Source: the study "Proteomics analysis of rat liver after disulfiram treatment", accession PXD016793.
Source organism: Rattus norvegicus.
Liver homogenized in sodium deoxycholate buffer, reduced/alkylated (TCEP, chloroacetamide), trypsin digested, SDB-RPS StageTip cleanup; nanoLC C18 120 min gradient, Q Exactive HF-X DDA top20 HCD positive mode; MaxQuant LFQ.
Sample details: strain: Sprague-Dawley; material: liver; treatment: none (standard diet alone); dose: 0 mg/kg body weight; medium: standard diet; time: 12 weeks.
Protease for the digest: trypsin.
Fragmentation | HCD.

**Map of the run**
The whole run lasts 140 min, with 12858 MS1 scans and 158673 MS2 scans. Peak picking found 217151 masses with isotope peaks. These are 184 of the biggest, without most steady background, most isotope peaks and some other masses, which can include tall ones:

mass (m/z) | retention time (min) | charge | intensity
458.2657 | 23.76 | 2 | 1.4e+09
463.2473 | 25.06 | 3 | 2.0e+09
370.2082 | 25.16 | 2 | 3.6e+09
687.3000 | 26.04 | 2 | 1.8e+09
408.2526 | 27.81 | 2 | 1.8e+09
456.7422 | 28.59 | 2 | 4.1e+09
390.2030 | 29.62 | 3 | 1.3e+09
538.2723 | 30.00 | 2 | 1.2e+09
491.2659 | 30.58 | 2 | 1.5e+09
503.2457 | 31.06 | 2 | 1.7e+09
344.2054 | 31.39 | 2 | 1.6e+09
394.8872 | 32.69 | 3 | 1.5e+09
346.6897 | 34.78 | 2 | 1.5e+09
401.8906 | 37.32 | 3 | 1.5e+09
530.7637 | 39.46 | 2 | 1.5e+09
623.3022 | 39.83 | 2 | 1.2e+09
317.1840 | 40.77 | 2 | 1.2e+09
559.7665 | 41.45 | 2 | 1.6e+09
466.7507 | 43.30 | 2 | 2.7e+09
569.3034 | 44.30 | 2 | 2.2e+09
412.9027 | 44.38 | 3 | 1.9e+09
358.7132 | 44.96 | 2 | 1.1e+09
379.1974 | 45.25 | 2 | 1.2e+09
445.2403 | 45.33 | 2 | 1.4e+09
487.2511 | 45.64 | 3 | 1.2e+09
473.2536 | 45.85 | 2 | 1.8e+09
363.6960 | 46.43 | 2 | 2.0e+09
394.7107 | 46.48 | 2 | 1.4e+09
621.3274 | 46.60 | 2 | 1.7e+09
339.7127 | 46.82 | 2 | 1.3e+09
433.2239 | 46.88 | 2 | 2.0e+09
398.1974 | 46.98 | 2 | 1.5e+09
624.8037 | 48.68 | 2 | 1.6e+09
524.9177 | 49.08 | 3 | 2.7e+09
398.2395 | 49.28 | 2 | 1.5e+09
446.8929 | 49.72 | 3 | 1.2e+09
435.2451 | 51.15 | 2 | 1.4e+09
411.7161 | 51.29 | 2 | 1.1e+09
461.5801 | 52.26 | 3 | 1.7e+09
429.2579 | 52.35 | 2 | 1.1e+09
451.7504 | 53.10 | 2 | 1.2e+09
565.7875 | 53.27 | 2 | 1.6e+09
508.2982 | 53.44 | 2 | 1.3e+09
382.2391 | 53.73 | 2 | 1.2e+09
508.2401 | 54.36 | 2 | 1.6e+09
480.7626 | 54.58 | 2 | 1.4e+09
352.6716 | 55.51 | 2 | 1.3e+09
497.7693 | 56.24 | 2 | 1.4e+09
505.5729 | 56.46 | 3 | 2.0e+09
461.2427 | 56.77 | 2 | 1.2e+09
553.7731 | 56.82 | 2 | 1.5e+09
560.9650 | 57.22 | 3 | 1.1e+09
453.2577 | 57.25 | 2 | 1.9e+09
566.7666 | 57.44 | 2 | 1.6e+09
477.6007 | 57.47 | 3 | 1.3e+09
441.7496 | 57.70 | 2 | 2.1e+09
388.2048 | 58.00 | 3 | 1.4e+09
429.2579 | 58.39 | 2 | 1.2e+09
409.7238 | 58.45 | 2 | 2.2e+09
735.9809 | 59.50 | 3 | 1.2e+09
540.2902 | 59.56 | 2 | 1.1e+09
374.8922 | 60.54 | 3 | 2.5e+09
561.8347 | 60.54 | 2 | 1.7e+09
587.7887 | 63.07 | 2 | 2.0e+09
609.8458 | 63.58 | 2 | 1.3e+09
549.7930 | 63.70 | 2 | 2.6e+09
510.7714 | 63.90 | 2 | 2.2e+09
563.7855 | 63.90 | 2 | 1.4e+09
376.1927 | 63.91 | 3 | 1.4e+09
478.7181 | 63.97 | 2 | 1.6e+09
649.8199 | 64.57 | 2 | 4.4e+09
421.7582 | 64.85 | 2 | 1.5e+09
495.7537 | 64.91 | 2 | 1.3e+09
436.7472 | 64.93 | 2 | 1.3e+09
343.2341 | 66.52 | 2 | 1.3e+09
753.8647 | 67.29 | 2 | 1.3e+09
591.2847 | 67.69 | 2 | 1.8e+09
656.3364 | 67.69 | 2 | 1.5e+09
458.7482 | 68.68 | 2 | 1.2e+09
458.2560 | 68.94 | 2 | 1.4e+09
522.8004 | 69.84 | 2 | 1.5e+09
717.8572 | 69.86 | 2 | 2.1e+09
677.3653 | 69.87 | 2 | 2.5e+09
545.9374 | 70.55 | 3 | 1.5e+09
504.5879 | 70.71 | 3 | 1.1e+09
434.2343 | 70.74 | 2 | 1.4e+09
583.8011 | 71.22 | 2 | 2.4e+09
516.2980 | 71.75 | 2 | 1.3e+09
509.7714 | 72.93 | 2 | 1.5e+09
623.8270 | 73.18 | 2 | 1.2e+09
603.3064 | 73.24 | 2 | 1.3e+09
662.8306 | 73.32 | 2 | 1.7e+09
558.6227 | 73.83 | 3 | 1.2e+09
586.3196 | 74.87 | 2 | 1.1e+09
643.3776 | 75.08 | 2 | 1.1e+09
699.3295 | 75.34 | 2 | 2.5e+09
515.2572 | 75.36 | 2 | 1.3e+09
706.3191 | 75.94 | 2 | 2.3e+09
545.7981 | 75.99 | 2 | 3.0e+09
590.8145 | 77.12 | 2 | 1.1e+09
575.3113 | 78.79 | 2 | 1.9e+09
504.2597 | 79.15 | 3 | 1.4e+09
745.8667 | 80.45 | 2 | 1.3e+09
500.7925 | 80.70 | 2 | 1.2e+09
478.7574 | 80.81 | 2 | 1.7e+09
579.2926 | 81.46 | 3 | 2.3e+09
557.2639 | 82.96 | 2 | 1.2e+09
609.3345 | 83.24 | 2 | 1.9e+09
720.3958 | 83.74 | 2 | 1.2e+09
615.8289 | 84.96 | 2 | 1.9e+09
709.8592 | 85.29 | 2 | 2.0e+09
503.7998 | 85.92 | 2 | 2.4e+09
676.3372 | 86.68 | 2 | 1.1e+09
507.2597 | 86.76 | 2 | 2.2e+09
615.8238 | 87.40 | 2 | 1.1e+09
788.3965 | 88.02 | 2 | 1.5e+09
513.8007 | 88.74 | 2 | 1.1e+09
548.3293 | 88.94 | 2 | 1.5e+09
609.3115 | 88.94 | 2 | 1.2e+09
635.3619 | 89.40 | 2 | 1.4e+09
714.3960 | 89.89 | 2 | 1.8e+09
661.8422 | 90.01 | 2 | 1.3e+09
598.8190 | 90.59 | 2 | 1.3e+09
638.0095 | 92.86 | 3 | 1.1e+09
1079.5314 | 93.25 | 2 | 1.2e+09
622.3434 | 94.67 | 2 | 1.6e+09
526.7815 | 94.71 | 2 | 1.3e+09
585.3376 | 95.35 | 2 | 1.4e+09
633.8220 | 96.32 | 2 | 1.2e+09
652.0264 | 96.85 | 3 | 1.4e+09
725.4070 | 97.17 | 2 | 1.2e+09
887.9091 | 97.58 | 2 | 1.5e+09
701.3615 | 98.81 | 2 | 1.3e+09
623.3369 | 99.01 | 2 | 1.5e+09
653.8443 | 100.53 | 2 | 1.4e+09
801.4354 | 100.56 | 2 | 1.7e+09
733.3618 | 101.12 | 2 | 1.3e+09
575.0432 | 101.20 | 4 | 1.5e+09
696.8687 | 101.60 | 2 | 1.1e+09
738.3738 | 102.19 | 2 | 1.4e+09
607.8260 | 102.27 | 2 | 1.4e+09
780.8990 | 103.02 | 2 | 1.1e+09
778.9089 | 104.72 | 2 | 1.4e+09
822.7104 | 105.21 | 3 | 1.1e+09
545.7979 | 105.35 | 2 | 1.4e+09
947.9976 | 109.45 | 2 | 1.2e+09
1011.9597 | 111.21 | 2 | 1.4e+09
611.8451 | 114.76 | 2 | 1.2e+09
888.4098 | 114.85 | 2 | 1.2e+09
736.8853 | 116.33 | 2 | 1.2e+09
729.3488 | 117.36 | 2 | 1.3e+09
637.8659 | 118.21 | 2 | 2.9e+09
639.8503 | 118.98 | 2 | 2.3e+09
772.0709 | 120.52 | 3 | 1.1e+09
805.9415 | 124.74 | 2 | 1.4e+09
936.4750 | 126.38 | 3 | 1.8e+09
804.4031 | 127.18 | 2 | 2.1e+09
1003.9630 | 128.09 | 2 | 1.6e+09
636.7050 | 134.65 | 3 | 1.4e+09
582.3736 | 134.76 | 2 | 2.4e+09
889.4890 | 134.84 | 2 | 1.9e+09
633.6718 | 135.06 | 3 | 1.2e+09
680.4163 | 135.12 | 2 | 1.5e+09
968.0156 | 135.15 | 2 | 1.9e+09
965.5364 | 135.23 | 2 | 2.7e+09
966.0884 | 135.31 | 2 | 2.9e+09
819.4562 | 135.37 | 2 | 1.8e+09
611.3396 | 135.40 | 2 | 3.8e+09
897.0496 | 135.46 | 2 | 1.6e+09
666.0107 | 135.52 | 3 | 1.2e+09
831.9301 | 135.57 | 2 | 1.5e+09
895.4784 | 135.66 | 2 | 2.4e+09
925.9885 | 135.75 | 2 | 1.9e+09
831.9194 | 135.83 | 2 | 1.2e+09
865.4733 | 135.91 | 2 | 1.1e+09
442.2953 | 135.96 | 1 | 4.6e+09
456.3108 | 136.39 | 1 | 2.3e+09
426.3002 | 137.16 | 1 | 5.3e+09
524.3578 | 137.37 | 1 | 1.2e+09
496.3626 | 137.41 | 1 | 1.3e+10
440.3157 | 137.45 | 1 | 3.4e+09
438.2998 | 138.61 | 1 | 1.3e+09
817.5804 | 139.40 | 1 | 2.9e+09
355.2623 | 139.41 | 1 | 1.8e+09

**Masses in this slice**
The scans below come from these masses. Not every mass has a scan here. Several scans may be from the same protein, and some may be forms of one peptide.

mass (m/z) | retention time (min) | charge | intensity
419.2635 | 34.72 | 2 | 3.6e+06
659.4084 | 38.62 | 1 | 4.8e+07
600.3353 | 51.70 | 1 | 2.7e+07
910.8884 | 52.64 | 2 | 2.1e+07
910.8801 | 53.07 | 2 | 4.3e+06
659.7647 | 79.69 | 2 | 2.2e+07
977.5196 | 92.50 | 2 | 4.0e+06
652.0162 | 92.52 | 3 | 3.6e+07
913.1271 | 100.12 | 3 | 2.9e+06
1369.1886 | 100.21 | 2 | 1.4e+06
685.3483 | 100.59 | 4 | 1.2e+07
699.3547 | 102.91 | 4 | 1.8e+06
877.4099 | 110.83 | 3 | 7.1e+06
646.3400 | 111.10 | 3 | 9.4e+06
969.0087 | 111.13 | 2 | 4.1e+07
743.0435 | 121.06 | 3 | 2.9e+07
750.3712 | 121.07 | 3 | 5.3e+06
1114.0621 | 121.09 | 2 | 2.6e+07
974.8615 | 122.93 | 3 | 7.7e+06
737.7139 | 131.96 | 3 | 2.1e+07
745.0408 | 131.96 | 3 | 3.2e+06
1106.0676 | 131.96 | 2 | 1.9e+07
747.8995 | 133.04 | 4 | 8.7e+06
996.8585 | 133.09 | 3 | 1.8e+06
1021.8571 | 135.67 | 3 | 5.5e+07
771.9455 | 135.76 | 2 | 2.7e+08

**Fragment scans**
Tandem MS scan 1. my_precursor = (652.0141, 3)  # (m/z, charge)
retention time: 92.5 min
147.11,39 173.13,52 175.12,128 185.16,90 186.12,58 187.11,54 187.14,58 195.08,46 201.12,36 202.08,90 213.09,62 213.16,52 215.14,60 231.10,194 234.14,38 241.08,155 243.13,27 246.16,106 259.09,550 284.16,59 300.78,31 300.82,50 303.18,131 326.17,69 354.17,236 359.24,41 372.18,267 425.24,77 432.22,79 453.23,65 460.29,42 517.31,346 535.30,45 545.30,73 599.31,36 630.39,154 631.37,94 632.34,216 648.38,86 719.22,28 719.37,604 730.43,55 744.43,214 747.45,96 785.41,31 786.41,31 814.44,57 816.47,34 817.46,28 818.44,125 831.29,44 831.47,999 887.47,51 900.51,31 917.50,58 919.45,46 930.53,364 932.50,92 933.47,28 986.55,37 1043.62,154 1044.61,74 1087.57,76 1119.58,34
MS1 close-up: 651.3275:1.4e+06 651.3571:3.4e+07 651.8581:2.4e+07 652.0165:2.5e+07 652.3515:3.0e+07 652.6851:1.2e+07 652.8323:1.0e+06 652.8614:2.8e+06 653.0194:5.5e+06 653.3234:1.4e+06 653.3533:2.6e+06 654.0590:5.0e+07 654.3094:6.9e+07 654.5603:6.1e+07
Ranked matches: {"QGIHVLVSTSNVSSLEGAR": "99%"}
From: Fatty acid synthase (Fasn, P12785)
Explained peaks:
175.12 → y1
246.16 → y2
303.18 → y3
432.22 → y4
535.30 → b5
545.30 → y5
632.34 → y6
648.38 → b6
719.37 → y7
730.43 → b7-NH3
747.45 → b7
816.47 → b8-H2O
817.46 → b8-NH3
818.44 → y8
1119.58 → b11-NH3
Likely also present: EELVSNLGTIAR, charge 2, m/z 651.36; its peaks: b2 259.09, y3 359.24, b3 372.18, y4 460.29, y5 517.31, y6 630.39, y7 744.43, y8 831.47, y9 930.53, y10 1043.62

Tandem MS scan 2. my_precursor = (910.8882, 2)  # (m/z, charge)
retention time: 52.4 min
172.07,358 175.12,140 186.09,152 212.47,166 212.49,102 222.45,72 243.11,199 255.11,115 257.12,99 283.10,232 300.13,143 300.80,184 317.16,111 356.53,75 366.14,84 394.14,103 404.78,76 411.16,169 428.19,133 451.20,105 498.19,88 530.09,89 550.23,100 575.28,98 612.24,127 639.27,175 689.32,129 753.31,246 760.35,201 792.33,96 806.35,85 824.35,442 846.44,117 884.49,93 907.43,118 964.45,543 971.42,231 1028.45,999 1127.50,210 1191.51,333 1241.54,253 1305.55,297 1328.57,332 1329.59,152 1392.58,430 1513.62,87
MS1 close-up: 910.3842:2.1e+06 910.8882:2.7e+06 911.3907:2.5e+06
Ranked matches: {"GNAGQSNYGFANSTM[Oxidation]ER selected as M+1": "99%"}
From: Fatty acid synthase (Fasn, P12785)
Explained peaks:
172.07 → b2
175.12 → y1
186.09 → int(NA)
243.11 → b3
257.12 → int(AGQ)
283.10 → b4-NH3
300.13 → b4
411.16 → b5-NH3
428.19 → b5
451.20 → y3
498.19 → b6-NH3
612.24 → b7-NH3
639.27 → y5
689.32 → y6-CH4SO
753.31 → y6
760.35 → y7-CH4SO
792.33 → b8
806.35 → y7-H2O
824.35 → y7
907.43 → y8-CH4SO
964.45 → y9-CH4SO
971.42 → y8
1028.45 → y9
1191.51 → y10
1305.55 → y11
1392.58 → y12

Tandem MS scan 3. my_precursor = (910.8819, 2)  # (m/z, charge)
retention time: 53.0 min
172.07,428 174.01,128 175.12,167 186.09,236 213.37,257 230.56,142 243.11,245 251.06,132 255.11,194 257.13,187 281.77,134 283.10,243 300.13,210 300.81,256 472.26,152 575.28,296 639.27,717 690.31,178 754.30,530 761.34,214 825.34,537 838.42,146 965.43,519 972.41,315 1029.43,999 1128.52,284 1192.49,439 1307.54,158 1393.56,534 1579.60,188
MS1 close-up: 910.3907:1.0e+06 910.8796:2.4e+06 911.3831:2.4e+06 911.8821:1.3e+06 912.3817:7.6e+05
Ranked matches: {"GNAGQSNYGFAN[Deamidated]STM[Oxidation]ER": "99%"}
From: Fatty acid synthase (Fasn, P12785)
Explained peaks:
172.07 → b2
175.12 → y1
186.09 → int(NA)
243.11 → b3
257.13 → int(AGQ)
283.10 → b4-NH3
300.13 → b4
575.28 → y5-CH4SO
639.27 → y5
690.31 → y6-CH4SO
754.30 → y6
761.34 → y7-CH4SO
825.34 → y7
965.43 → y9-CH4SO
972.41 → y8
1029.43 → y9
1192.49 → y10
1393.56 → y12

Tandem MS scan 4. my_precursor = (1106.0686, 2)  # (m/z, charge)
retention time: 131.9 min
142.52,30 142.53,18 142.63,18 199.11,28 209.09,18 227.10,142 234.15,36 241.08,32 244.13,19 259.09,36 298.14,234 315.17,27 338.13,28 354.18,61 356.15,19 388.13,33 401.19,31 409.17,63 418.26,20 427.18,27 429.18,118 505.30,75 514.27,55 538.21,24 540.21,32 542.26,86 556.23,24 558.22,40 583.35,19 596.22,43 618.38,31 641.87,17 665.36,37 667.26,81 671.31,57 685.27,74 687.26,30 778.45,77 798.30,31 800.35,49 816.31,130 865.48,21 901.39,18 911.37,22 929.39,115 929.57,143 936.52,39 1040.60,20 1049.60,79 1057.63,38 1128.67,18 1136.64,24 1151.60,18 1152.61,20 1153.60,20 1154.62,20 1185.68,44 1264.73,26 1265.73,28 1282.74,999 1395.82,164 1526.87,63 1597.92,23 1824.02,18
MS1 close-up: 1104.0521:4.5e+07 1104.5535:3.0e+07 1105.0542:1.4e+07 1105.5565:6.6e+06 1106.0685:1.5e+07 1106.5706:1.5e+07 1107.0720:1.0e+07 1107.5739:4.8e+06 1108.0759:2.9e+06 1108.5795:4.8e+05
Ranked matches: {"EEEPEAMLPGAQPTLISAISK": "99%"}
From: Fatty acid synthase (Fasn, P12785)
Explained peaks:
199.11 → int(PT)
209.09 → int(EP-H2O)
227.10 → int(EP)
234.15 → y2
241.08 → b2-H2O
259.09 → b2
298.14 → int(PEA)
338.13 → int(EEP-H2O)
354.18 → int(PGAQ)
356.15 → int(EEP)
388.13 → b3
418.26 → y4
427.18 → int(EPEA)
429.18 → int(PEAM)
505.30 → y5
542.26 → int(PEAML)
583.35 → int(PTLISA)
596.22 → b5-H2O
618.38 → y6
641.87 → y13^2+
667.26 → b6-H2O
685.27 → b6
798.30 → b7-H2O
816.31 → b7
911.37 → b8-H2O
929.39 → b8
929.57 → y9
1040.60 → y10-NH3
1057.63 → y10
1128.67 → y11
1185.68 → y12
1264.73 → y13-H2O
1265.73 → y13-NH3
1282.74 → y13
1395.82 → y14
1526.87 → y15
1597.92 → y16

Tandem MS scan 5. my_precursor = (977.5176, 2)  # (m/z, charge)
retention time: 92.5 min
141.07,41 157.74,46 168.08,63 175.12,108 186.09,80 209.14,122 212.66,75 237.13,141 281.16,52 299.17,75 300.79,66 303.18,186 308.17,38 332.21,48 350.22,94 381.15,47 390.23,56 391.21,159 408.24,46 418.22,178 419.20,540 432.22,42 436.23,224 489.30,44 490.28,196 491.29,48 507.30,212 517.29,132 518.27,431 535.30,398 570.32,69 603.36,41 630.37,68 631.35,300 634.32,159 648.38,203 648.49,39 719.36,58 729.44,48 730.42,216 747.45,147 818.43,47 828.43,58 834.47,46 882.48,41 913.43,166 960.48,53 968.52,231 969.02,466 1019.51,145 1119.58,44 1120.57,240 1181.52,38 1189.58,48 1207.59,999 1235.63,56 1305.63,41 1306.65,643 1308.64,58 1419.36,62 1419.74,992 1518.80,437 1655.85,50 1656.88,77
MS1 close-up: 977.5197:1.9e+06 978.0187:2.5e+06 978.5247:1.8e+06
The same neutral mass as scan 1, at another charge and at about the same time. Shared peaks include that scan's b5, b6, b7, y1, y3, y4, y7 and y8.
Ranked matches: {"QGIHVLVSTSNVSSLEGAR": "99%"}
From: Fatty acid synthase (Fasn, P12785)
Explained peaks:
168.08 → b2-H2O
175.12 → y1
186.09 → b2
209.14 → int(HV-CO)
237.13 → int(HV)
281.16 → b3-H2O
299.17 → b3
303.18 → y3
350.22 → int(IHV)
418.22 → b4-H2O
419.20 → b4-NH3
432.22 → y4
436.23 → b4
507.30 → a5
517.29 → b5-H2O
518.27 → b5-NH3
535.30 → b5
630.37 → b6-H2O
631.35 → b6-NH3
648.38 → b6
719.36 → y7
729.44 → b7-H2O
730.42 → b7-NH3
747.45 → b7
818.43 → y8
828.43 → y16^2+
834.47 → b8
968.52 → prec-H2O^2+
969.02 → prec-NH3^2+
1019.51 → y10
1119.58 → b11-NH3
1120.57 → y11
1189.58 → y12-H2O
1207.59 → y12
1306.65 → y13
1419.74 → y14
1518.80 → y15
1655.85 → y16

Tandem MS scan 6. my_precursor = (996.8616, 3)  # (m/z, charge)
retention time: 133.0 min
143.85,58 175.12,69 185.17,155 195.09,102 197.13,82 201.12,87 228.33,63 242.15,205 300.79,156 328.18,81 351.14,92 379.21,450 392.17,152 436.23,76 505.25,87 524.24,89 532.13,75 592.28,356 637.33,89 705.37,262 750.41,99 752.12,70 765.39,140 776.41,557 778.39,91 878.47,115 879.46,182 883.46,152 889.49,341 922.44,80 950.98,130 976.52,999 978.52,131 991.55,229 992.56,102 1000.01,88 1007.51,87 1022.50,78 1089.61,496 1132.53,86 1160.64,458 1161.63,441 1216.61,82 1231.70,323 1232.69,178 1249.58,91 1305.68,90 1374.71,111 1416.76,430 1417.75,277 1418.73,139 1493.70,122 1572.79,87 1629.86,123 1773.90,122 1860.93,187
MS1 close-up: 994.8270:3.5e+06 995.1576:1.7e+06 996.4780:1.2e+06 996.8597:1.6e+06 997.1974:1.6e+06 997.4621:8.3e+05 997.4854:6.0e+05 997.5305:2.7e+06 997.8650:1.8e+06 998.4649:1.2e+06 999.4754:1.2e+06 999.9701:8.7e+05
Ranked matches: {"IQHGETVLIHSGSGGVGQAAISIALSLGC[Carbamidomethyl]R": "99%"}
From: Fatty acid synthase (Fasn, P12785)
Explained peaks:
175.12 → y1
195.09 → int(HG)
201.12 → int(TV)
242.15 → b2
379.21 → b3
392.17 → y3
436.23 → b4
505.25 → y4
592.28 → y5
705.37 → y6
765.39 → b7
776.41 → y7
778.39 → b16-NH3^2+
878.47 → b8
879.46 → b18^2+
889.49 → y8
976.52 → y9
991.55 → b9
1089.61 → y10
1160.64 → y11
1231.70 → y12
1305.68 → y27^2+
1416.76 → y14
1572.79 → b16
1629.86 → b17
1773.90 → y19
1860.93 → y20

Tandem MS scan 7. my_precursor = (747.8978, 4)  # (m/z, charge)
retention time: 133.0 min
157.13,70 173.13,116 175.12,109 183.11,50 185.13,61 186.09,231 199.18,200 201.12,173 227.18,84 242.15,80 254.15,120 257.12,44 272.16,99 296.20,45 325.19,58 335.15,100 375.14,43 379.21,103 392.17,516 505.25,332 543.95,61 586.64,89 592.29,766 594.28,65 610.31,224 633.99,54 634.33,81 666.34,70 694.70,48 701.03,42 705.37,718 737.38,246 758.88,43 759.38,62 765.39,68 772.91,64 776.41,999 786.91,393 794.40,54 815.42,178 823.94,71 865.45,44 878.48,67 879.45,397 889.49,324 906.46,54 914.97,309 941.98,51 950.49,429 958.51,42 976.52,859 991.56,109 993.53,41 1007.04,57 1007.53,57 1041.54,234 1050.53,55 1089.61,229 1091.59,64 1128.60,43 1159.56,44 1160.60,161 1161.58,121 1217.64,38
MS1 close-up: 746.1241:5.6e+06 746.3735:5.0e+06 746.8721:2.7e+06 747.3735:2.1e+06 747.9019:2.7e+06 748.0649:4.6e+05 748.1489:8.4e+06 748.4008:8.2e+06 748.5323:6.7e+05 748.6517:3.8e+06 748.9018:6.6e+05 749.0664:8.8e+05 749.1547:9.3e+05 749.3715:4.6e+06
Same neutral mass as scan 6, at another charge and at about the same time. The peaks in common include that scan's y3, y4, y5, y6, y7, y8, y9 and y10.
Ranked matches: {"IQHGETVLIHSGSGGVGQAAISIALSLGC[Carbamidomethyl]R": "99%"}
From: Fatty acid synthase (Fasn, P12785)
Explained peaks:
157.13 → int(AI-CO)
173.13 → int(TV-CO)
175.12 → y1
183.11 → int(TV-H2O)
185.13 → int(AI)
186.09 → int(GQ)
199.18 → int(LI-CO)
201.12 → int(TV)
227.18 → int(LI)
242.15 → b2
254.15 → int(AIS-H2O)
257.12 → int(GQA)
272.16 → int(AIS)
335.15 → y2
375.14 → y3-NH3
379.21 → b3
392.17 → y3
505.25 → y4
543.95 → b17^3+
586.64 → b18^3+
592.29 → y5
610.31 → b19^3+
633.99 → b20^3+
634.33 → b20^3+ M+1
705.37 → y6
737.38 → b15^2+
759.38 → y7-NH3
765.39 → b7
776.41 → y7
786.91 → b16^2+
815.42 → b17^2+
878.48 → b8
879.45 → b18^2+
889.49 → y8
906.46 → b19-NH3^2+
914.97 → b19^2+
941.98 → b20-NH3^2+
950.49 → b20^2+
958.51 → y9-H2O
976.52 → y9
991.56 → b9
1041.54 → b22-H2O^2+
1089.61 → y10

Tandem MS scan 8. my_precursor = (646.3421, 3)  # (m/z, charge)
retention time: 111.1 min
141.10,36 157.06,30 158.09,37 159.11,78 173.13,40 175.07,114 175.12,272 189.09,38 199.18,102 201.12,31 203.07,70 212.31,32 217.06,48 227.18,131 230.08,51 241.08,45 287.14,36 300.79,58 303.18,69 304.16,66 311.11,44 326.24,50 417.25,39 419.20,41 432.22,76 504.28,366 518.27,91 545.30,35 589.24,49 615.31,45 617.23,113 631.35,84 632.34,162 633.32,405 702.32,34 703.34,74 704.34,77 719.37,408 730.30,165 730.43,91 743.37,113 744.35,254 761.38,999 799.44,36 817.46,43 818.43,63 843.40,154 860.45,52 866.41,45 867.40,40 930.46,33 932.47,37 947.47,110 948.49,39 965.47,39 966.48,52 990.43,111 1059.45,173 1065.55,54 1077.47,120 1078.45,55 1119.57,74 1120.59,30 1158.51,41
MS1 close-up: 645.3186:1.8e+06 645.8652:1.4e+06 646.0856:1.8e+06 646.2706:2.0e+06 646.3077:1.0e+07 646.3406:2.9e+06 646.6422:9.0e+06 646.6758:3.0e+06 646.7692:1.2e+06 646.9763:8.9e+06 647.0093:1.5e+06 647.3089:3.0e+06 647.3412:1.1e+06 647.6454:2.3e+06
Against scan 1, this peptide measures about 17.02 Da lighter. Recurring here: that scan's y1, y3, y4, y5, y6, y7 and y8. Shifted by that mass: scan 1's b5 to 518.27, b6 to 631.35, b7 to 730.43.
Ranked matches: {"[Gln->pyro-Glu]-QGIHVLVSTSNVSSLEGAR": "99%"}
From: Fatty acid synthase (Fasn, P12785)
Explained peaks:
158.09 → y1-NH3
175.12 → y1
303.18 → y3
419.20 → b4
432.22 → y4
518.27 → b5
545.30 → y5
615.31 → y6-NH3
631.35 → b6
632.34 → y6
719.37 → y7
730.43 → b7
799.44 → b8-H2O
817.46 → b8
818.43 → y8
932.47 → y9
1119.57 → b11

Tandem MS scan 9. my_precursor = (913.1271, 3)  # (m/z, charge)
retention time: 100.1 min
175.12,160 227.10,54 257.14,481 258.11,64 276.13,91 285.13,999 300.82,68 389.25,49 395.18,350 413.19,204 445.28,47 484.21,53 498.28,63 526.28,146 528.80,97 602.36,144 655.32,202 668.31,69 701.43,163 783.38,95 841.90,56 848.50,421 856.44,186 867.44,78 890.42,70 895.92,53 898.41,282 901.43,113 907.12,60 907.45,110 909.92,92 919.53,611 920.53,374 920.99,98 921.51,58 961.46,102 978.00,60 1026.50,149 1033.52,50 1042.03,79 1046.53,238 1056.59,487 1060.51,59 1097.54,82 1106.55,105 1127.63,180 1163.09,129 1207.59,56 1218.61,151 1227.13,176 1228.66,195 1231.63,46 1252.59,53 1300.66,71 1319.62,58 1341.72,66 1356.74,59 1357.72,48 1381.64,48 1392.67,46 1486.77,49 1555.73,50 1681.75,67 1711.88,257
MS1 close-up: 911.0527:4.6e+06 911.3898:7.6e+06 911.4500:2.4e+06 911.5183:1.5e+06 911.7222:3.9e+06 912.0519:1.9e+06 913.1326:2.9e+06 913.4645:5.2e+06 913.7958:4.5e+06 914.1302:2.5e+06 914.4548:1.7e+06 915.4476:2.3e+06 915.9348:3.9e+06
Ranked matches: {"HFQLEQDKPEEQTAHAFVNVLTR": "99%"}
From: Fatty acid synthase (Fasn, P12785)
Explained peaks:
175.12 → y1
227.10 → int(PE)
257.14 → a2
258.11 → int(EQ)
276.13 → int(FQ)
285.13 → b2
389.25 → y3
395.18 → b3-H2O
413.19 → b3
498.28 → a4
526.28 → b4
528.80 → y9^2+
602.36 → y5
655.32 → b5
701.43 → y6
783.38 → b6
848.50 → y7
856.44 → y15^2+
867.44 → y22^3+
898.41 → b7
907.12 → prec-H2O^3+
907.45 → prec-NH3^3+
909.92 → b15^2+
919.53 → y8
978.00 → y17^2+
1026.50 → b8
1033.52 → y18-NH3^2+
1042.03 → y18^2+
1056.59 → y9
1097.54 → y19-H2O^2+
1106.55 → y19^2+
1127.63 → y10
1163.09 → y20^2+
1218.61 → y21-NH3^2+
1227.13 → y21^2+
1228.66 → y11
1252.59 → b10
1300.66 → y22^2+
1356.74 → y12
1381.64 → b11
1711.88 → y15

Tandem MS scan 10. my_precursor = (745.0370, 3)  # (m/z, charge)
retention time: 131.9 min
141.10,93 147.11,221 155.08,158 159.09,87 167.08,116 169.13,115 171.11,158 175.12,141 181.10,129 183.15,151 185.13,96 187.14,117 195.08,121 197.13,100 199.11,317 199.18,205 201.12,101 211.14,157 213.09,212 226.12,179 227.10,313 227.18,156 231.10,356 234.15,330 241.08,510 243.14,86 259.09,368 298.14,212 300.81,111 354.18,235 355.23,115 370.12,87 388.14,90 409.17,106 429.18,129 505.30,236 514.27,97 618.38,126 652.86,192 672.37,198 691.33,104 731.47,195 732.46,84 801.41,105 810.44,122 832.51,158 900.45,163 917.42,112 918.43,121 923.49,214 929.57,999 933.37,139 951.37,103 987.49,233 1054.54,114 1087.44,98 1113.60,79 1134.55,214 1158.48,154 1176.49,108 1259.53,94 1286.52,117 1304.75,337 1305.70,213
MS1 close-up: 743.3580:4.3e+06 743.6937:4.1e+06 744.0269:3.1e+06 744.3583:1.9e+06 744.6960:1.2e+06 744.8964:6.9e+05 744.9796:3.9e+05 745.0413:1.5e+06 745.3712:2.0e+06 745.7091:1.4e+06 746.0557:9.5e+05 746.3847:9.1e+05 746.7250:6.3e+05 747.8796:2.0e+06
Relative to scan 4, this peptide measures about 21.97 Da heavier. Shared peaks include that scan's b2, b3, y2, y5, y6 and y9. Shifted by that mass: that scan's b8 to 951.37.
Ranked matches: {"EEEPEAMLPGAQPTLISAISK, carrying a sodium ion in place of a proton (+21.982 Da) at an undetermined site": "90%"}
From: Fatty acid synthase (Fasn, P12785)
Explained peaks:
147.11 → y1
155.08 → int(PG)
171.11 → int(PT-CO)
181.10 → int(PT-H2O)
183.15 → int(LP-CO)
185.13 → int(AI)
199.11 → int(PT)
199.18 → int(LI-CO)
201.12 → y4-NH3^2+
211.14 → int(LP)
226.12 → int(QP)
227.10 → int(EP)
227.18 → int(LI)
231.10 → a2
234.15 → y2
241.08 → b2-H2O
259.09 → b2
354.18 → int(PGAQ)
370.12 → b3-H2O
388.14 → b3
505.30 → y5
618.38 → y6
731.47 → y7
832.51 → y8
923.49 → y18^2+
929.57 → y9
933.37 → b8-H2O
951.37 → b8
1087.44 → b10-H2O
1158.48 → b11-H2O
1176.49 → b11
1286.52 → b12-H2O

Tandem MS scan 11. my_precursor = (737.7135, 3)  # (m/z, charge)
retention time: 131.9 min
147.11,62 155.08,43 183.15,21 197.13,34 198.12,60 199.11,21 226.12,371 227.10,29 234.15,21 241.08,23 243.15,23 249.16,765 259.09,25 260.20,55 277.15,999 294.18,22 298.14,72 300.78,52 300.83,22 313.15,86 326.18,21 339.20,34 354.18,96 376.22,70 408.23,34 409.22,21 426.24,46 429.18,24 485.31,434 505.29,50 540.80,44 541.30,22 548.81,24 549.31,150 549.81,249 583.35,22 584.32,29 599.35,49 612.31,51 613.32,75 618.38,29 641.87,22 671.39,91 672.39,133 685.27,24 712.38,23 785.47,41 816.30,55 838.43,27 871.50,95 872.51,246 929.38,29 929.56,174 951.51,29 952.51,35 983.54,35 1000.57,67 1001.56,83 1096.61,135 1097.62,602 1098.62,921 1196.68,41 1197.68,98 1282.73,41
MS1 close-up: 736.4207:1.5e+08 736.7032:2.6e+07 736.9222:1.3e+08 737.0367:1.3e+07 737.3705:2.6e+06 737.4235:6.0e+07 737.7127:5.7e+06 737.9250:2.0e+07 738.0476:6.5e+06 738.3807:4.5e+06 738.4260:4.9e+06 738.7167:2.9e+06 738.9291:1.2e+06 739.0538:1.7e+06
Same neutral mass as scan 4, in a different charge state and at about the same time. Recurring here: scan 4's b7, b8, y2, y5, y6, y9, y13 and y13^2+.
Ranked matches: {"EEEPEAMLPGAQPTLISAISK": "90%"}
From: Fatty acid synthase (Fasn, P12785)
Explained peaks:
147.11 → y1
234.15 → y2
241.08 → b2-H2O
259.09 → b2
505.29 → y5
618.38 → y6
641.87 → y13^2+
685.27 → b6
816.30 → b7
929.38 → b8
929.56 → y9
1282.73 → y13
Likely also present: LYVPQSLWPQIK, charge 2, m/z 736.42; its peaks: y2 260.20, b2 277.15, b3 376.22, y4 485.31, y5 671.39, y7 871.50, y9 1096.61

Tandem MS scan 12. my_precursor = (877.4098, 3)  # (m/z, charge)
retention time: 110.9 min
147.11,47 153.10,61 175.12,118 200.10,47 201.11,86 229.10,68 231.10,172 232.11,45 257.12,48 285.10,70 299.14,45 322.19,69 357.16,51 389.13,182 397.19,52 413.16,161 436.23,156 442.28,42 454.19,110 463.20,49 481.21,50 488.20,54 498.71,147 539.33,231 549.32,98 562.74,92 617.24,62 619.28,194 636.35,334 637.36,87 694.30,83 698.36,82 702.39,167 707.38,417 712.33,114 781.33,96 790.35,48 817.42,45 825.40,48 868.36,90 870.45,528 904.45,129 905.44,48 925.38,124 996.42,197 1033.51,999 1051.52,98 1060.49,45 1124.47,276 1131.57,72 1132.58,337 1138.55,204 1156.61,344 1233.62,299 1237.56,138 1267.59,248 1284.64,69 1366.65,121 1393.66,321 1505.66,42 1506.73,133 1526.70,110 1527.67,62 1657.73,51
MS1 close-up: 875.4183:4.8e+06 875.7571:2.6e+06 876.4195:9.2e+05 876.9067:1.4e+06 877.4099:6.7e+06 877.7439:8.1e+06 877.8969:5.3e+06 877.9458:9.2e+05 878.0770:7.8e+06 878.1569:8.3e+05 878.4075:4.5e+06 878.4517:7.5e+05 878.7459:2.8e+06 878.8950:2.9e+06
Ranked matches: {"HM[Oxidation]QPPSSSGAQLC[Carbamidomethyl]TVYYASLNFR": "99%"}
From: Fatty acid synthase (Fasn, P12785)
Explained peaks:
175.12 → y1
200.10 → int(AQ)
257.12 → int(GAQ)
285.10 → b2
322.19 → y2
413.16 → b3
436.23 → y3
454.19 → b9-H2O^2+
463.20 → b9^2+
498.71 → b10^2+
549.32 → y4
562.74 → b11^2+
619.28 → b12^2+
636.35 → y5
694.30 → b6
707.38 → y6
781.33 → b7
790.35 → b15-H2O^2+
868.36 → b8
870.45 → y7
925.38 → b9
996.42 → b10
1033.51 → y8
1060.49 → b11-CH4SO
1124.47 → b11
1132.58 → y9
1233.62 → y10
1237.56 → b12
1393.66 → y11
1506.73 → y12

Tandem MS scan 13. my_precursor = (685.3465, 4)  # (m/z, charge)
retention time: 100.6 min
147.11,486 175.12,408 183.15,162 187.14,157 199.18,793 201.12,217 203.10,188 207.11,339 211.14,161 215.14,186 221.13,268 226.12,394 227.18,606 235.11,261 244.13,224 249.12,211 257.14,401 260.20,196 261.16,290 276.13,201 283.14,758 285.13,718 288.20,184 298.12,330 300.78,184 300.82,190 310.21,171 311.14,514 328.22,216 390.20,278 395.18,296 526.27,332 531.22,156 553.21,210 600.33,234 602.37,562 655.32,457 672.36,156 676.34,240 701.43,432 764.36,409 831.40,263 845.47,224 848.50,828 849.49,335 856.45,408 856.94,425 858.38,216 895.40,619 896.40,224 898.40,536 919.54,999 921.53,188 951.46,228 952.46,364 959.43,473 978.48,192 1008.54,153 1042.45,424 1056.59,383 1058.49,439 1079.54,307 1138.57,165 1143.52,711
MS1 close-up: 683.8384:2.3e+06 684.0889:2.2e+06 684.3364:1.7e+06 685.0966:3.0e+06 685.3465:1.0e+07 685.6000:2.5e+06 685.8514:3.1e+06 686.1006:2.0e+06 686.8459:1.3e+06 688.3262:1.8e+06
Ranked matches: {"HFQLEQDKPEEQTAHAFVNVLTR selected as M+1": "70%", "HFQLEQDKPEEQ[Deamidated]TAHAFVNVLTR": "20%", "none of these": "10%"}
From: Fatty acid synthase (Fasn, P12785)
Explained peaks for the first candidate:
175.12 → y1
257.14 → a2
285.13 → b2
395.18 → b3-H2O
526.27 → b4
602.37 → y5
655.32 → b5
701.43 → y6
848.50 → y7
856.45 → y15^2+
898.40 → b7
919.54 → y8
1056.59 → y9

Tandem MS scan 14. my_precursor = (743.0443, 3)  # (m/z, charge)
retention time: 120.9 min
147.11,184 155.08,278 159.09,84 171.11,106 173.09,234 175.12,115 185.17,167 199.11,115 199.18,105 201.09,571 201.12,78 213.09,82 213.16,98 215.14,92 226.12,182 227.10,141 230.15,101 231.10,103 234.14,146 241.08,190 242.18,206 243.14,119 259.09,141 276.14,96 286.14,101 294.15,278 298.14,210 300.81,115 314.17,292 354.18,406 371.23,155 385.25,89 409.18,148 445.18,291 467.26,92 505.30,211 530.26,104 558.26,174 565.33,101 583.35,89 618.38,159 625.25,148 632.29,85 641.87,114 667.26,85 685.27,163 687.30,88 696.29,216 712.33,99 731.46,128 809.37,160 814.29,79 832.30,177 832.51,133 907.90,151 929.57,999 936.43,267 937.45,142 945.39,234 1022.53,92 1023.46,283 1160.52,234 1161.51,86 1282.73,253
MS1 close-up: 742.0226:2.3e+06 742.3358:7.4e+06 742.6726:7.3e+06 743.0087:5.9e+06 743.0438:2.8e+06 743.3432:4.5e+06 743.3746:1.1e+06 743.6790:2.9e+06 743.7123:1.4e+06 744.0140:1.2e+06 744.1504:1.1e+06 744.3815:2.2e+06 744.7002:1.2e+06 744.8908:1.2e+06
Compared with scan 4, the neutral mass is about 15.99 Da heavier. The peaks in common include scan 4's b2, b6, y2, y5, y6, y9, y13 and y13^2+. Shifted by that mass: scan 4's b7 to 832.30, b8 to 945.39.
Ranked matches: {"EEEPEAM[Oxidation]LPGAQPTLISAISK": "99%"}
From: Fatty acid synthase (Fasn, P12785)
Explained peaks:
147.11 → y1
201.12 → y4-NH3^2+
226.12 → int(PGA)
231.10 → a2
234.14 → y2
241.08 → b2-H2O
259.09 → b2
298.14 → int(PEA)
354.18 → int(PGAQ)
445.18 → int(PEAM[Oxidation])
505.30 → y5
558.26 → int(PEAM[Oxidation]L)
583.35 → int(PTLISA)
618.38 → y6
641.87 → y13^2+
667.26 → b6-H2O
685.27 → b6
731.46 → y7
814.29 → b7-H2O
832.30 → b7
832.51 → y8
929.57 → y9
945.39 → b8
1282.73 → y13

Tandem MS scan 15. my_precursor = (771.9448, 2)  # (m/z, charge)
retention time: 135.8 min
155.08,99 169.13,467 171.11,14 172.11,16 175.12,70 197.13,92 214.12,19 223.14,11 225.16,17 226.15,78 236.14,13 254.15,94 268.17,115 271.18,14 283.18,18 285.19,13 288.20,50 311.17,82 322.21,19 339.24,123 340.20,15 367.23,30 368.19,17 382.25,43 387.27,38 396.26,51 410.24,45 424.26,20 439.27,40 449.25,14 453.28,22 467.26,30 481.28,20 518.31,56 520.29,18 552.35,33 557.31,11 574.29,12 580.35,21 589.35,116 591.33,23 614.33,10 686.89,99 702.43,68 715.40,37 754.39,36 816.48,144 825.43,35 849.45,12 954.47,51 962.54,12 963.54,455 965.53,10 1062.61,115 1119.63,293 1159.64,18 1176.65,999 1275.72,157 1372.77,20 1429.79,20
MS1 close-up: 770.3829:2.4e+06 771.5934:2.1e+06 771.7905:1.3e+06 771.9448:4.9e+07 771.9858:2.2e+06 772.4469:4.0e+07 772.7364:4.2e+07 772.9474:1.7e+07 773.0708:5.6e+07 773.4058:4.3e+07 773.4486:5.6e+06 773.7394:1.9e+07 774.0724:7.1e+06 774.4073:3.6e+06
Ranked matches: {"LGPVGGVFNLAMVLR": "99%"}
From: Fatty acid synthase (Fasn, P12785)
Explained peaks:
155.08 → int(GP)
169.13 → int(PV-CO)
171.11 → b2
175.12 → y1
197.13 → int(PV)
214.12 → int(VGG)
254.15 → int(GPV)
268.17 → b3
271.18 → y2-NH3
288.20 → y2
311.17 → int(GPVG)
339.24 → a4
367.23 → b4
387.27 → y3
396.26 → a5
410.24 → int(PVGGV)
424.26 → b5
453.28 → a6
481.28 → b6
518.31 → y4
552.35 → a7
557.31 → int(PVGGVF)
580.35 → b7
589.35 → y5
686.89 → y13^2+
702.43 → y6
715.40 → y14^2+
816.48 → y7
963.54 → y8
1062.61 → y9
1119.63 → y10
1159.64 → y11-NH3
1176.65 → y11
1275.72 → y12
1372.77 → y13
1429.79 → y14
Likely also present: FKPFTVEIVDSVEAYATMLR, charge 3, m/z 772.74; its peaks: b4 520.29, y5 591.33, y6 754.39, y7 825.43, b7 849.45, y8 954.47

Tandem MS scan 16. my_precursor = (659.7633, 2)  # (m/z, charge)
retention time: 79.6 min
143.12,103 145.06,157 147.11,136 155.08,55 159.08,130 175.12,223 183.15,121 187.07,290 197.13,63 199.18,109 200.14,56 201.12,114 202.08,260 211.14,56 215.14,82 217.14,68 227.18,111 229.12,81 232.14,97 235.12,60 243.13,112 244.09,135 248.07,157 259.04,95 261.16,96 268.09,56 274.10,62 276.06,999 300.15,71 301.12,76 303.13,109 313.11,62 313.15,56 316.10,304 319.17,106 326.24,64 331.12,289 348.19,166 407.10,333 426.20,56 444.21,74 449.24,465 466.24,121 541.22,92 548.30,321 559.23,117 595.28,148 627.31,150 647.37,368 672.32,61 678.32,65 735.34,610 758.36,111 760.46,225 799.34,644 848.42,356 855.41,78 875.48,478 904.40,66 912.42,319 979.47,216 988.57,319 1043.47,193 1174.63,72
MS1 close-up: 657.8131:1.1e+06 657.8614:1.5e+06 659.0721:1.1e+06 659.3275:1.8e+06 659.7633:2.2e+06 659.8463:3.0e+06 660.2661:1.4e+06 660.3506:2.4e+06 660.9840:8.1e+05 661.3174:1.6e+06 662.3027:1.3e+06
Ranked matches: {"DC[Carbamidomethyl]MLGM[Oxidation]EFSGR": "99%"}
From: Fatty acid synthase (Fasn, P12785)
Explained peaks:
175.12 → y1
232.14 → y2
248.07 → a2
276.06 → b2
319.17 → y3
407.10 → b3
466.24 → y4
595.28 → y5
678.32 → y6-CH4SO
735.34 → y7-CH4SO
799.34 → y7
848.42 → y8-CH4SO
912.42 → y8
979.47 → y9-CH4SO
1043.47 → y9
Likely also present: SGGELDIVVTSNK, charge 2, m/z 659.85; its peaks: b2 145.06, y1 147.11, b3 202.08, y2 261.16, b4 331.12, y3 348.19, b5 444.21, y4 449.24, y5 548.30, b6 559.23, y6 647.37, b7 672.32, y7 760.46, y8 875.48, y9 988.57, y11 1174.63

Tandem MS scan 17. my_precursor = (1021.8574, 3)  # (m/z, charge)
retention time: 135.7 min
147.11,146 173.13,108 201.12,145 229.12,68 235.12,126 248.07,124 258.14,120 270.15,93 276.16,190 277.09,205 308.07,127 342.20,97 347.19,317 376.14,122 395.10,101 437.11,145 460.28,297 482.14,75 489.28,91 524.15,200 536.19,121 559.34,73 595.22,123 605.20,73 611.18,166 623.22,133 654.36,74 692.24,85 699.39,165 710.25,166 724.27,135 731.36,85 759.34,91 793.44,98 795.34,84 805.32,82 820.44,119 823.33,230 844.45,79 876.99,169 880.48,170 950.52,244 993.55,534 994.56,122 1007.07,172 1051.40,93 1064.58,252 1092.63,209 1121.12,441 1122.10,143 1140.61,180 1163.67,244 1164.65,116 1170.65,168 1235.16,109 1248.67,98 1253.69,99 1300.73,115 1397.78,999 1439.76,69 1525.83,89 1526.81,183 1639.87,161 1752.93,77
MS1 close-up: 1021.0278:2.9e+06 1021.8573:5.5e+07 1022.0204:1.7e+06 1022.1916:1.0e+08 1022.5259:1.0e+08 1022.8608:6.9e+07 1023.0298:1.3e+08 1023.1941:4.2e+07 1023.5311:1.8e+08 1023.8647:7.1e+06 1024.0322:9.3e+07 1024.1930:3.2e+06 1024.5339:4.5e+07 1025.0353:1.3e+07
Ranked matches: {"ISSC[Carbamidomethyl]M[Oxidation]EVLDLFLNQPHAVLSSFVLAEK": "99%"}
From: Fatty acid synthase (Fasn, P12785)
Explained peaks:
147.11 → y1
173.13 → a2
201.12 → b2
229.12 → int(EV)
248.07 → int(SC[Carbamidomethyl])
258.14 → y2-H2O
270.15 → b3-H2O
276.16 → y2
277.09 → int(M[Oxidation]E)
308.07 → int(C[Carbamidomethyl]M[Oxidation])
342.20 → int(EVL)
347.19 → y3
395.10 → int(SC[Carbamidomethyl]M[Oxidation])
437.11 → int(C[Carbamidomethyl]M[Oxidation]E)
460.28 → y4
482.14 → int(SSC[Carbamidomethyl]M[Oxidation])
524.15 → int(SC[Carbamidomethyl]M[Oxidation]E)
536.19 → int(C[Carbamidomethyl]M[Oxidation]EV)
559.34 → y5
595.22 → b5
699.39 → y13^2+
724.27 → b6
759.34 → b7-CH4SO
793.44 → y7
795.34 → a7
805.32 → b7-H2O
820.44 → y15^2+
823.33 → b7
876.99 → y16^2+
880.48 → y8
950.52 → y17^2+
993.55 → y9
1007.07 → y18^2+
1064.58 → y19^2+
1092.63 → y10
1121.12 → y20^2+
1163.67 → y11
1170.65 → y21^2+
1235.16 → y22^2+
1300.73 → y12
1397.78 → y13
1525.83 → y14
1639.87 → y15

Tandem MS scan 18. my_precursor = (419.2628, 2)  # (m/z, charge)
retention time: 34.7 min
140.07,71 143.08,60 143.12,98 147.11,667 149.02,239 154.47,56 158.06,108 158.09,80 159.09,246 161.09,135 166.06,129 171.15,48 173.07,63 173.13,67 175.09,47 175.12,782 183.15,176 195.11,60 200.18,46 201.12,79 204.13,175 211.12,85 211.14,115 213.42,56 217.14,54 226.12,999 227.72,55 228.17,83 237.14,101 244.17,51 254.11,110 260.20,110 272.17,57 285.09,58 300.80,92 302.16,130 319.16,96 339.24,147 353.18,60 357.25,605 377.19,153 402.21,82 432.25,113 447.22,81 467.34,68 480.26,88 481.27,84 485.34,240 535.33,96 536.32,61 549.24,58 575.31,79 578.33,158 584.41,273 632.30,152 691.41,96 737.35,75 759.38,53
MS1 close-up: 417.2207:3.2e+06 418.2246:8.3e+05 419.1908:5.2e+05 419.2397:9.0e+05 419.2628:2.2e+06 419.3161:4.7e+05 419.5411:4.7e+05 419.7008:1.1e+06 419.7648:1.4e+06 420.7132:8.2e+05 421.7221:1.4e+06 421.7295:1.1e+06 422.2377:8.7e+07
Ranked matches: {"D[Dehydrated]GVVKPLK": "85%", "none of these": "15%"}
From: Fatty acid synthase (Fasn, P12785)
Explained peaks:
147.11 → y1
226.12 → a3
254.11 → b3
260.20 → y2
339.24 → y3-H2O
353.18 → b4
357.25 → y3
467.34 → y4-H2O
485.34 → y4
578.33 → b6
584.41 → y5
691.41 → b7

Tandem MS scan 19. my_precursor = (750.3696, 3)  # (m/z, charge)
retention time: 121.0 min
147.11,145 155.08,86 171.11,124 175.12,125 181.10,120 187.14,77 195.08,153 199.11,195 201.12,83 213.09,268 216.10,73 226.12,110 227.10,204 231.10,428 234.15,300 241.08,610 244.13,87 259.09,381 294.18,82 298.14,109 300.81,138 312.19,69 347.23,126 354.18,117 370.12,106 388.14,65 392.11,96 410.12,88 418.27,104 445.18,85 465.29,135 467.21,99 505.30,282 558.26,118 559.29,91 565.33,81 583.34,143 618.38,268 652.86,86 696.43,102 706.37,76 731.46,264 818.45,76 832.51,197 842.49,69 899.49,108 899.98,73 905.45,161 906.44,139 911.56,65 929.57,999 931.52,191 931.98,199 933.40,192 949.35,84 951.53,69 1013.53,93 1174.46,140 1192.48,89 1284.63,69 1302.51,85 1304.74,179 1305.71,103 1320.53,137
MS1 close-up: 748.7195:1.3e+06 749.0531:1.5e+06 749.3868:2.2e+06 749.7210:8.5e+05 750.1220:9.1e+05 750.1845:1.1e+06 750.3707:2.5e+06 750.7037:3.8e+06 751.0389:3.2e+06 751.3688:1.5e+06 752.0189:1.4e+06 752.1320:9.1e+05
Ranked matches: no peptide assigned

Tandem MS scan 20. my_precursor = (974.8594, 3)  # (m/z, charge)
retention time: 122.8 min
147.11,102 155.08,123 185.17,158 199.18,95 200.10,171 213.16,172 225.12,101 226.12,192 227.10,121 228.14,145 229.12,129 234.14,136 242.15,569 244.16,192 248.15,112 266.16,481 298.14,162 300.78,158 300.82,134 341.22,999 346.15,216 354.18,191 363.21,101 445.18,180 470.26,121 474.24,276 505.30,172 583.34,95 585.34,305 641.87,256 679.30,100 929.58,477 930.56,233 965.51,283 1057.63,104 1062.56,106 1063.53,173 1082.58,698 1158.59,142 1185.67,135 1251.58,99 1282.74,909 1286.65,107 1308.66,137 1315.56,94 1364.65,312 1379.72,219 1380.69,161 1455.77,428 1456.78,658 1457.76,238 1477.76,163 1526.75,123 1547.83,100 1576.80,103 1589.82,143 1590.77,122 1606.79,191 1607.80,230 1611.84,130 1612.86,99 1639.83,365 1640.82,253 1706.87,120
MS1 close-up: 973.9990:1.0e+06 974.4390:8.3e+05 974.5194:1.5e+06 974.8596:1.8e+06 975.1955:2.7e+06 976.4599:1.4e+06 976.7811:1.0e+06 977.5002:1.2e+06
Ranked matches: {"VLVQVREEEPEAM[Oxidation]LPGAQPTLISAISK selected as M+1": "90%"}
From: Fatty acid synthase (Fasn, P12785)
Explained peaks:
147.11 → y1
185.17 → a2
213.16 → b2
226.12 → int(PGA)
234.14 → y2
298.14 → int(PEA)
341.22 → int(LVQ)
354.18 → int(PGAQ)
445.18 → int(PEAM[Oxidation])
505.30 → y5
641.87 → y13^2+
929.58 → y9
1057.63 → y10
1082.58 → b9
1185.67 → y12
1282.74 → y13
1379.72 → b12
1526.75 → b13
1611.84 → a14
1639.83 → b14

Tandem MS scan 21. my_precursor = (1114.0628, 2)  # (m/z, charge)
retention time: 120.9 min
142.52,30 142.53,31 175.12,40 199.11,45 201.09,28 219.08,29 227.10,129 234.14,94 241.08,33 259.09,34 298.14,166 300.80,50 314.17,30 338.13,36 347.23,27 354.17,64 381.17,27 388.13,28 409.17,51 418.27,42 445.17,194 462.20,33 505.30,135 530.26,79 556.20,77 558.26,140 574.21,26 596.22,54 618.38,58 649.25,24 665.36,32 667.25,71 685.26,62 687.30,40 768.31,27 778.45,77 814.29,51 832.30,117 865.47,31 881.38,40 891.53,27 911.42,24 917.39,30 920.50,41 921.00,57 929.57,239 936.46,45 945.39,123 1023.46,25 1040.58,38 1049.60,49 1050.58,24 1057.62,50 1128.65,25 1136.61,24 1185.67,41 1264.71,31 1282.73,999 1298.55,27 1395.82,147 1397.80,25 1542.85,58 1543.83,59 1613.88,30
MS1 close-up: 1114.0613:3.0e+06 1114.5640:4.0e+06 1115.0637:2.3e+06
The same neutral mass as scan 14, in a different charge state and at about the same time. Recurring here: scan 14's b6, b7, b8, y2, y5, y6, y9 and y13.
Ranked matches: {"EEEPEAM[Oxidation]LPGAQPTLISAISK": "99%"}
From: Fatty acid synthase (Fasn, P12785)
Explained peaks:
199.11 → int(PT)
201.09 → int(EA)
219.08 → int(AM[Oxidation])
227.10 → int(EP)
234.14 → y2
241.08 → b2-H2O
259.09 → b2
298.14 → int(PEA)
347.23 → y3
354.17 → int(PGAQ)
388.13 → b3
418.27 → y4
445.17 → int(PEAM[Oxidation])
505.30 → y5
558.26 → int(PEAM[Oxidation]L)
596.22 → b5-H2O
618.38 → y6
667.25 → b6-H2O
685.26 → b6
768.31 → b7-CH4SO
814.29 → b7-H2O
832.30 → b7
881.38 → b8-CH4SO
917.39 → a8
920.50 → y18^2+
921.00 → y18^2+ M+1
929.57 → y9
945.39 → b8
1040.58 → y10-NH3
1057.62 → y10
1128.65 → y11
1185.67 → y12
1264.71 → y13-H2O
1282.73 → y13
1298.55 → b12
1395.82 → y14
1542.85 → y15
1613.88 → y16

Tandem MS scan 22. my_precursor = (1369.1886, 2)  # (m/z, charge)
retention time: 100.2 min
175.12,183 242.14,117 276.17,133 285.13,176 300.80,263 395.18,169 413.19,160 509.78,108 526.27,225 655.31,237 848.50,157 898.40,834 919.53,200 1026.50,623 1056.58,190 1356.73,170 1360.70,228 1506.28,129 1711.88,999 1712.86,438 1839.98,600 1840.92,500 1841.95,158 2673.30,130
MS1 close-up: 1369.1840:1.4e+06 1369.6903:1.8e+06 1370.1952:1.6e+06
Same neutral mass as scan 9, in a different charge state and at about the same time. The peaks in common include that scan's b7, b8, y1, y7, y8, y9, y12 and y15.
Ranked matches: {"HFQLEQDKPEEQTAHAFVNVLTR": "99%"}
From: Fatty acid synthase (Fasn, P12785)
Explained peaks:
175.12 → y1
276.17 → y2
285.13 → b2
395.18 → b3-H2O
413.19 → b3
526.27 → b4
655.31 → b5
848.50 → y7
898.40 → b7
919.53 → y8
1026.50 → b8
1056.58 → y9
1356.73 → y12
1360.70 → prec-NH3^2+
1711.88 → y15
1839.98 → y16

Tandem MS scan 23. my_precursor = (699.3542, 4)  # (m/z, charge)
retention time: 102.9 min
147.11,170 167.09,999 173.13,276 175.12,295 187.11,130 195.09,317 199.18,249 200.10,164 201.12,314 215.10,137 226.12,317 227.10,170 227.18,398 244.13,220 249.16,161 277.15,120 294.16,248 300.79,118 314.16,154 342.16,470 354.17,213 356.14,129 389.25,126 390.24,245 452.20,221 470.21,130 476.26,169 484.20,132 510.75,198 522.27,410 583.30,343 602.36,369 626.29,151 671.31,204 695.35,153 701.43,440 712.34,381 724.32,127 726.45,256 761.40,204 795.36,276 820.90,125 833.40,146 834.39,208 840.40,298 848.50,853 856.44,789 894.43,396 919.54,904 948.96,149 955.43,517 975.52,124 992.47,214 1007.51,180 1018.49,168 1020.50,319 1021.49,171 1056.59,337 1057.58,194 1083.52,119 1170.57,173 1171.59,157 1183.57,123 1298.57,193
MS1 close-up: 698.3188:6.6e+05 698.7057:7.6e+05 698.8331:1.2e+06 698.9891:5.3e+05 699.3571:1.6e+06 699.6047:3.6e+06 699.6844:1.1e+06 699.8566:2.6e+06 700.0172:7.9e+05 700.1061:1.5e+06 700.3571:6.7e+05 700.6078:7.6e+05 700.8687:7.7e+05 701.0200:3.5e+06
Relative to scan 22, the neutral mass is about 57.03 Da heavier. Recurring here: that scan's y1, y7, y8 and y9. Shifted by that mass: scan 22's b2 to 342.16, b3 to 470.21, b4 to 583.30, b5 to 712.34, b7 to 955.43.
Ranked matches: {"H[Carbamidomethyl]FQLEQDKPEEQTAHAFVNVLTR": "85%", "none of these": "15%"}
From: Fatty acid synthase (Fasn, P12785)
Explained peaks:
167.09 → a1
175.12 → y1
227.10 → int(PE)
244.13 → int(DK)
314.16 → a2
342.16 → b2
356.14 → int(PEE)
389.25 → y3
452.20 → b3-H2O
470.21 → b3
484.20 → int(PEEQ)
583.30 → b4
602.36 → y5
701.43 → y6
712.34 → b5
834.39 → b13^2+
840.40 → b6
848.50 → y7
856.44 → y15^2+
919.54 → y8
955.43 → b7
1056.59 → y9
1083.52 → b8

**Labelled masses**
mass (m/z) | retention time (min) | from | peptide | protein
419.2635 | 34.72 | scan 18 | D[Dehydrated]GVVKPLK | Fasn
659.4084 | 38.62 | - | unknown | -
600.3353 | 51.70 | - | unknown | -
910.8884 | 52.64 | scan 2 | GNAGQSNYGFANSTM[Oxidation]ER selected as M+1 | Fasn
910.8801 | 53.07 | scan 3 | GNAGQSNYGFAN[Deamidated]STM[Oxidation]ER | Fasn
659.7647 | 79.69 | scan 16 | DC[Carbamidomethyl]MLGM[Oxidation]EFSGR | Fasn
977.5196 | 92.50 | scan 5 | QGIHVLVSTSNVSSLEGAR | Fasn
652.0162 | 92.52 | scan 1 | QGIHVLVSTSNVSSLEGAR | Fasn
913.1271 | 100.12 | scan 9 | HFQLEQDKPEEQTAHAFVNVLTR | Fasn
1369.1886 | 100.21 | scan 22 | HFQLEQDKPEEQTAHAFVNVLTR | Fasn
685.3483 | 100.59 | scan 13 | HFQLEQDKPEEQTAHAFVNVLTR selected as M+1 (uncertain) | Fasn
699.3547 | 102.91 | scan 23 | H[Carbamidomethyl]FQLEQDKPEEQTAHAFVNVLTR | Fasn
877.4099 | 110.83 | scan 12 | HM[Oxidation]QPPSSSGAQLC[Carbamidomethyl]TVYYASLNFR | Fasn
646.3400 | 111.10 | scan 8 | [Gln->pyro-Glu]-QGIHVLVSTSNVSSLEGAR | Fasn
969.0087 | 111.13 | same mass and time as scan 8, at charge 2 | [Gln->pyro-Glu]-QGIHVLVSTSNVSSLEGAR | Fasn
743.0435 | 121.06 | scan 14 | EEEPEAM[Oxidation]LPGAQPTLISAISK | Fasn
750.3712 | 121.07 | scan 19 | unknown | -
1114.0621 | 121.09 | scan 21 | EEEPEAM[Oxidation]LPGAQPTLISAISK | Fasn
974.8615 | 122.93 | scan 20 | VLVQVREEEPEAM[Oxidation]LPGAQPTLISAISK selected as M+1 | Fasn
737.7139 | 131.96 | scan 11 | EEEPEAMLPGAQPTLISAISK | Fasn
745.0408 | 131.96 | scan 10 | EEEPEAMLPGAQPTLISAISK with a sodium ion in place of a proton (+21.982 Da) (unlocalised) | Fasn
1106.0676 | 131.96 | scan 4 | EEEPEAMLPGAQPTLISAISK | Fasn
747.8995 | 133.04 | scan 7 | IQHGETVLIHSGSGGVGQAAISIALSLGC[Carbamidomethyl]R | Fasn
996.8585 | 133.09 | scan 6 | IQHGETVLIHSGSGGVGQAAISIALSLGC[Carbamidomethyl]R | Fasn
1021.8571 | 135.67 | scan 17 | ISSC[Carbamidomethyl]M[Oxidation]EVLDLFLNQPHAVLSSFVLAEK | Fasn
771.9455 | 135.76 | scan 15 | LGPVGGVFNLAMVLR | Fasn

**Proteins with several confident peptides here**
- Scans 1, 2, 3, 4, 5, 6, 7, 8, 9, 10, 11, 12, 13, 14, 15, 16, 17, 18, 20, 21, 22 and 23: 11 peptides of Fatty acid synthase (Fasn, P12785). These scans cover residues 1509-1531, 1546-1568, 1590-1600, 1659-1688, 1814-1821, 1846-1872, 1929-1947, 1956-1970, 2021-2037 and 2082-2108 of its 2505 residues.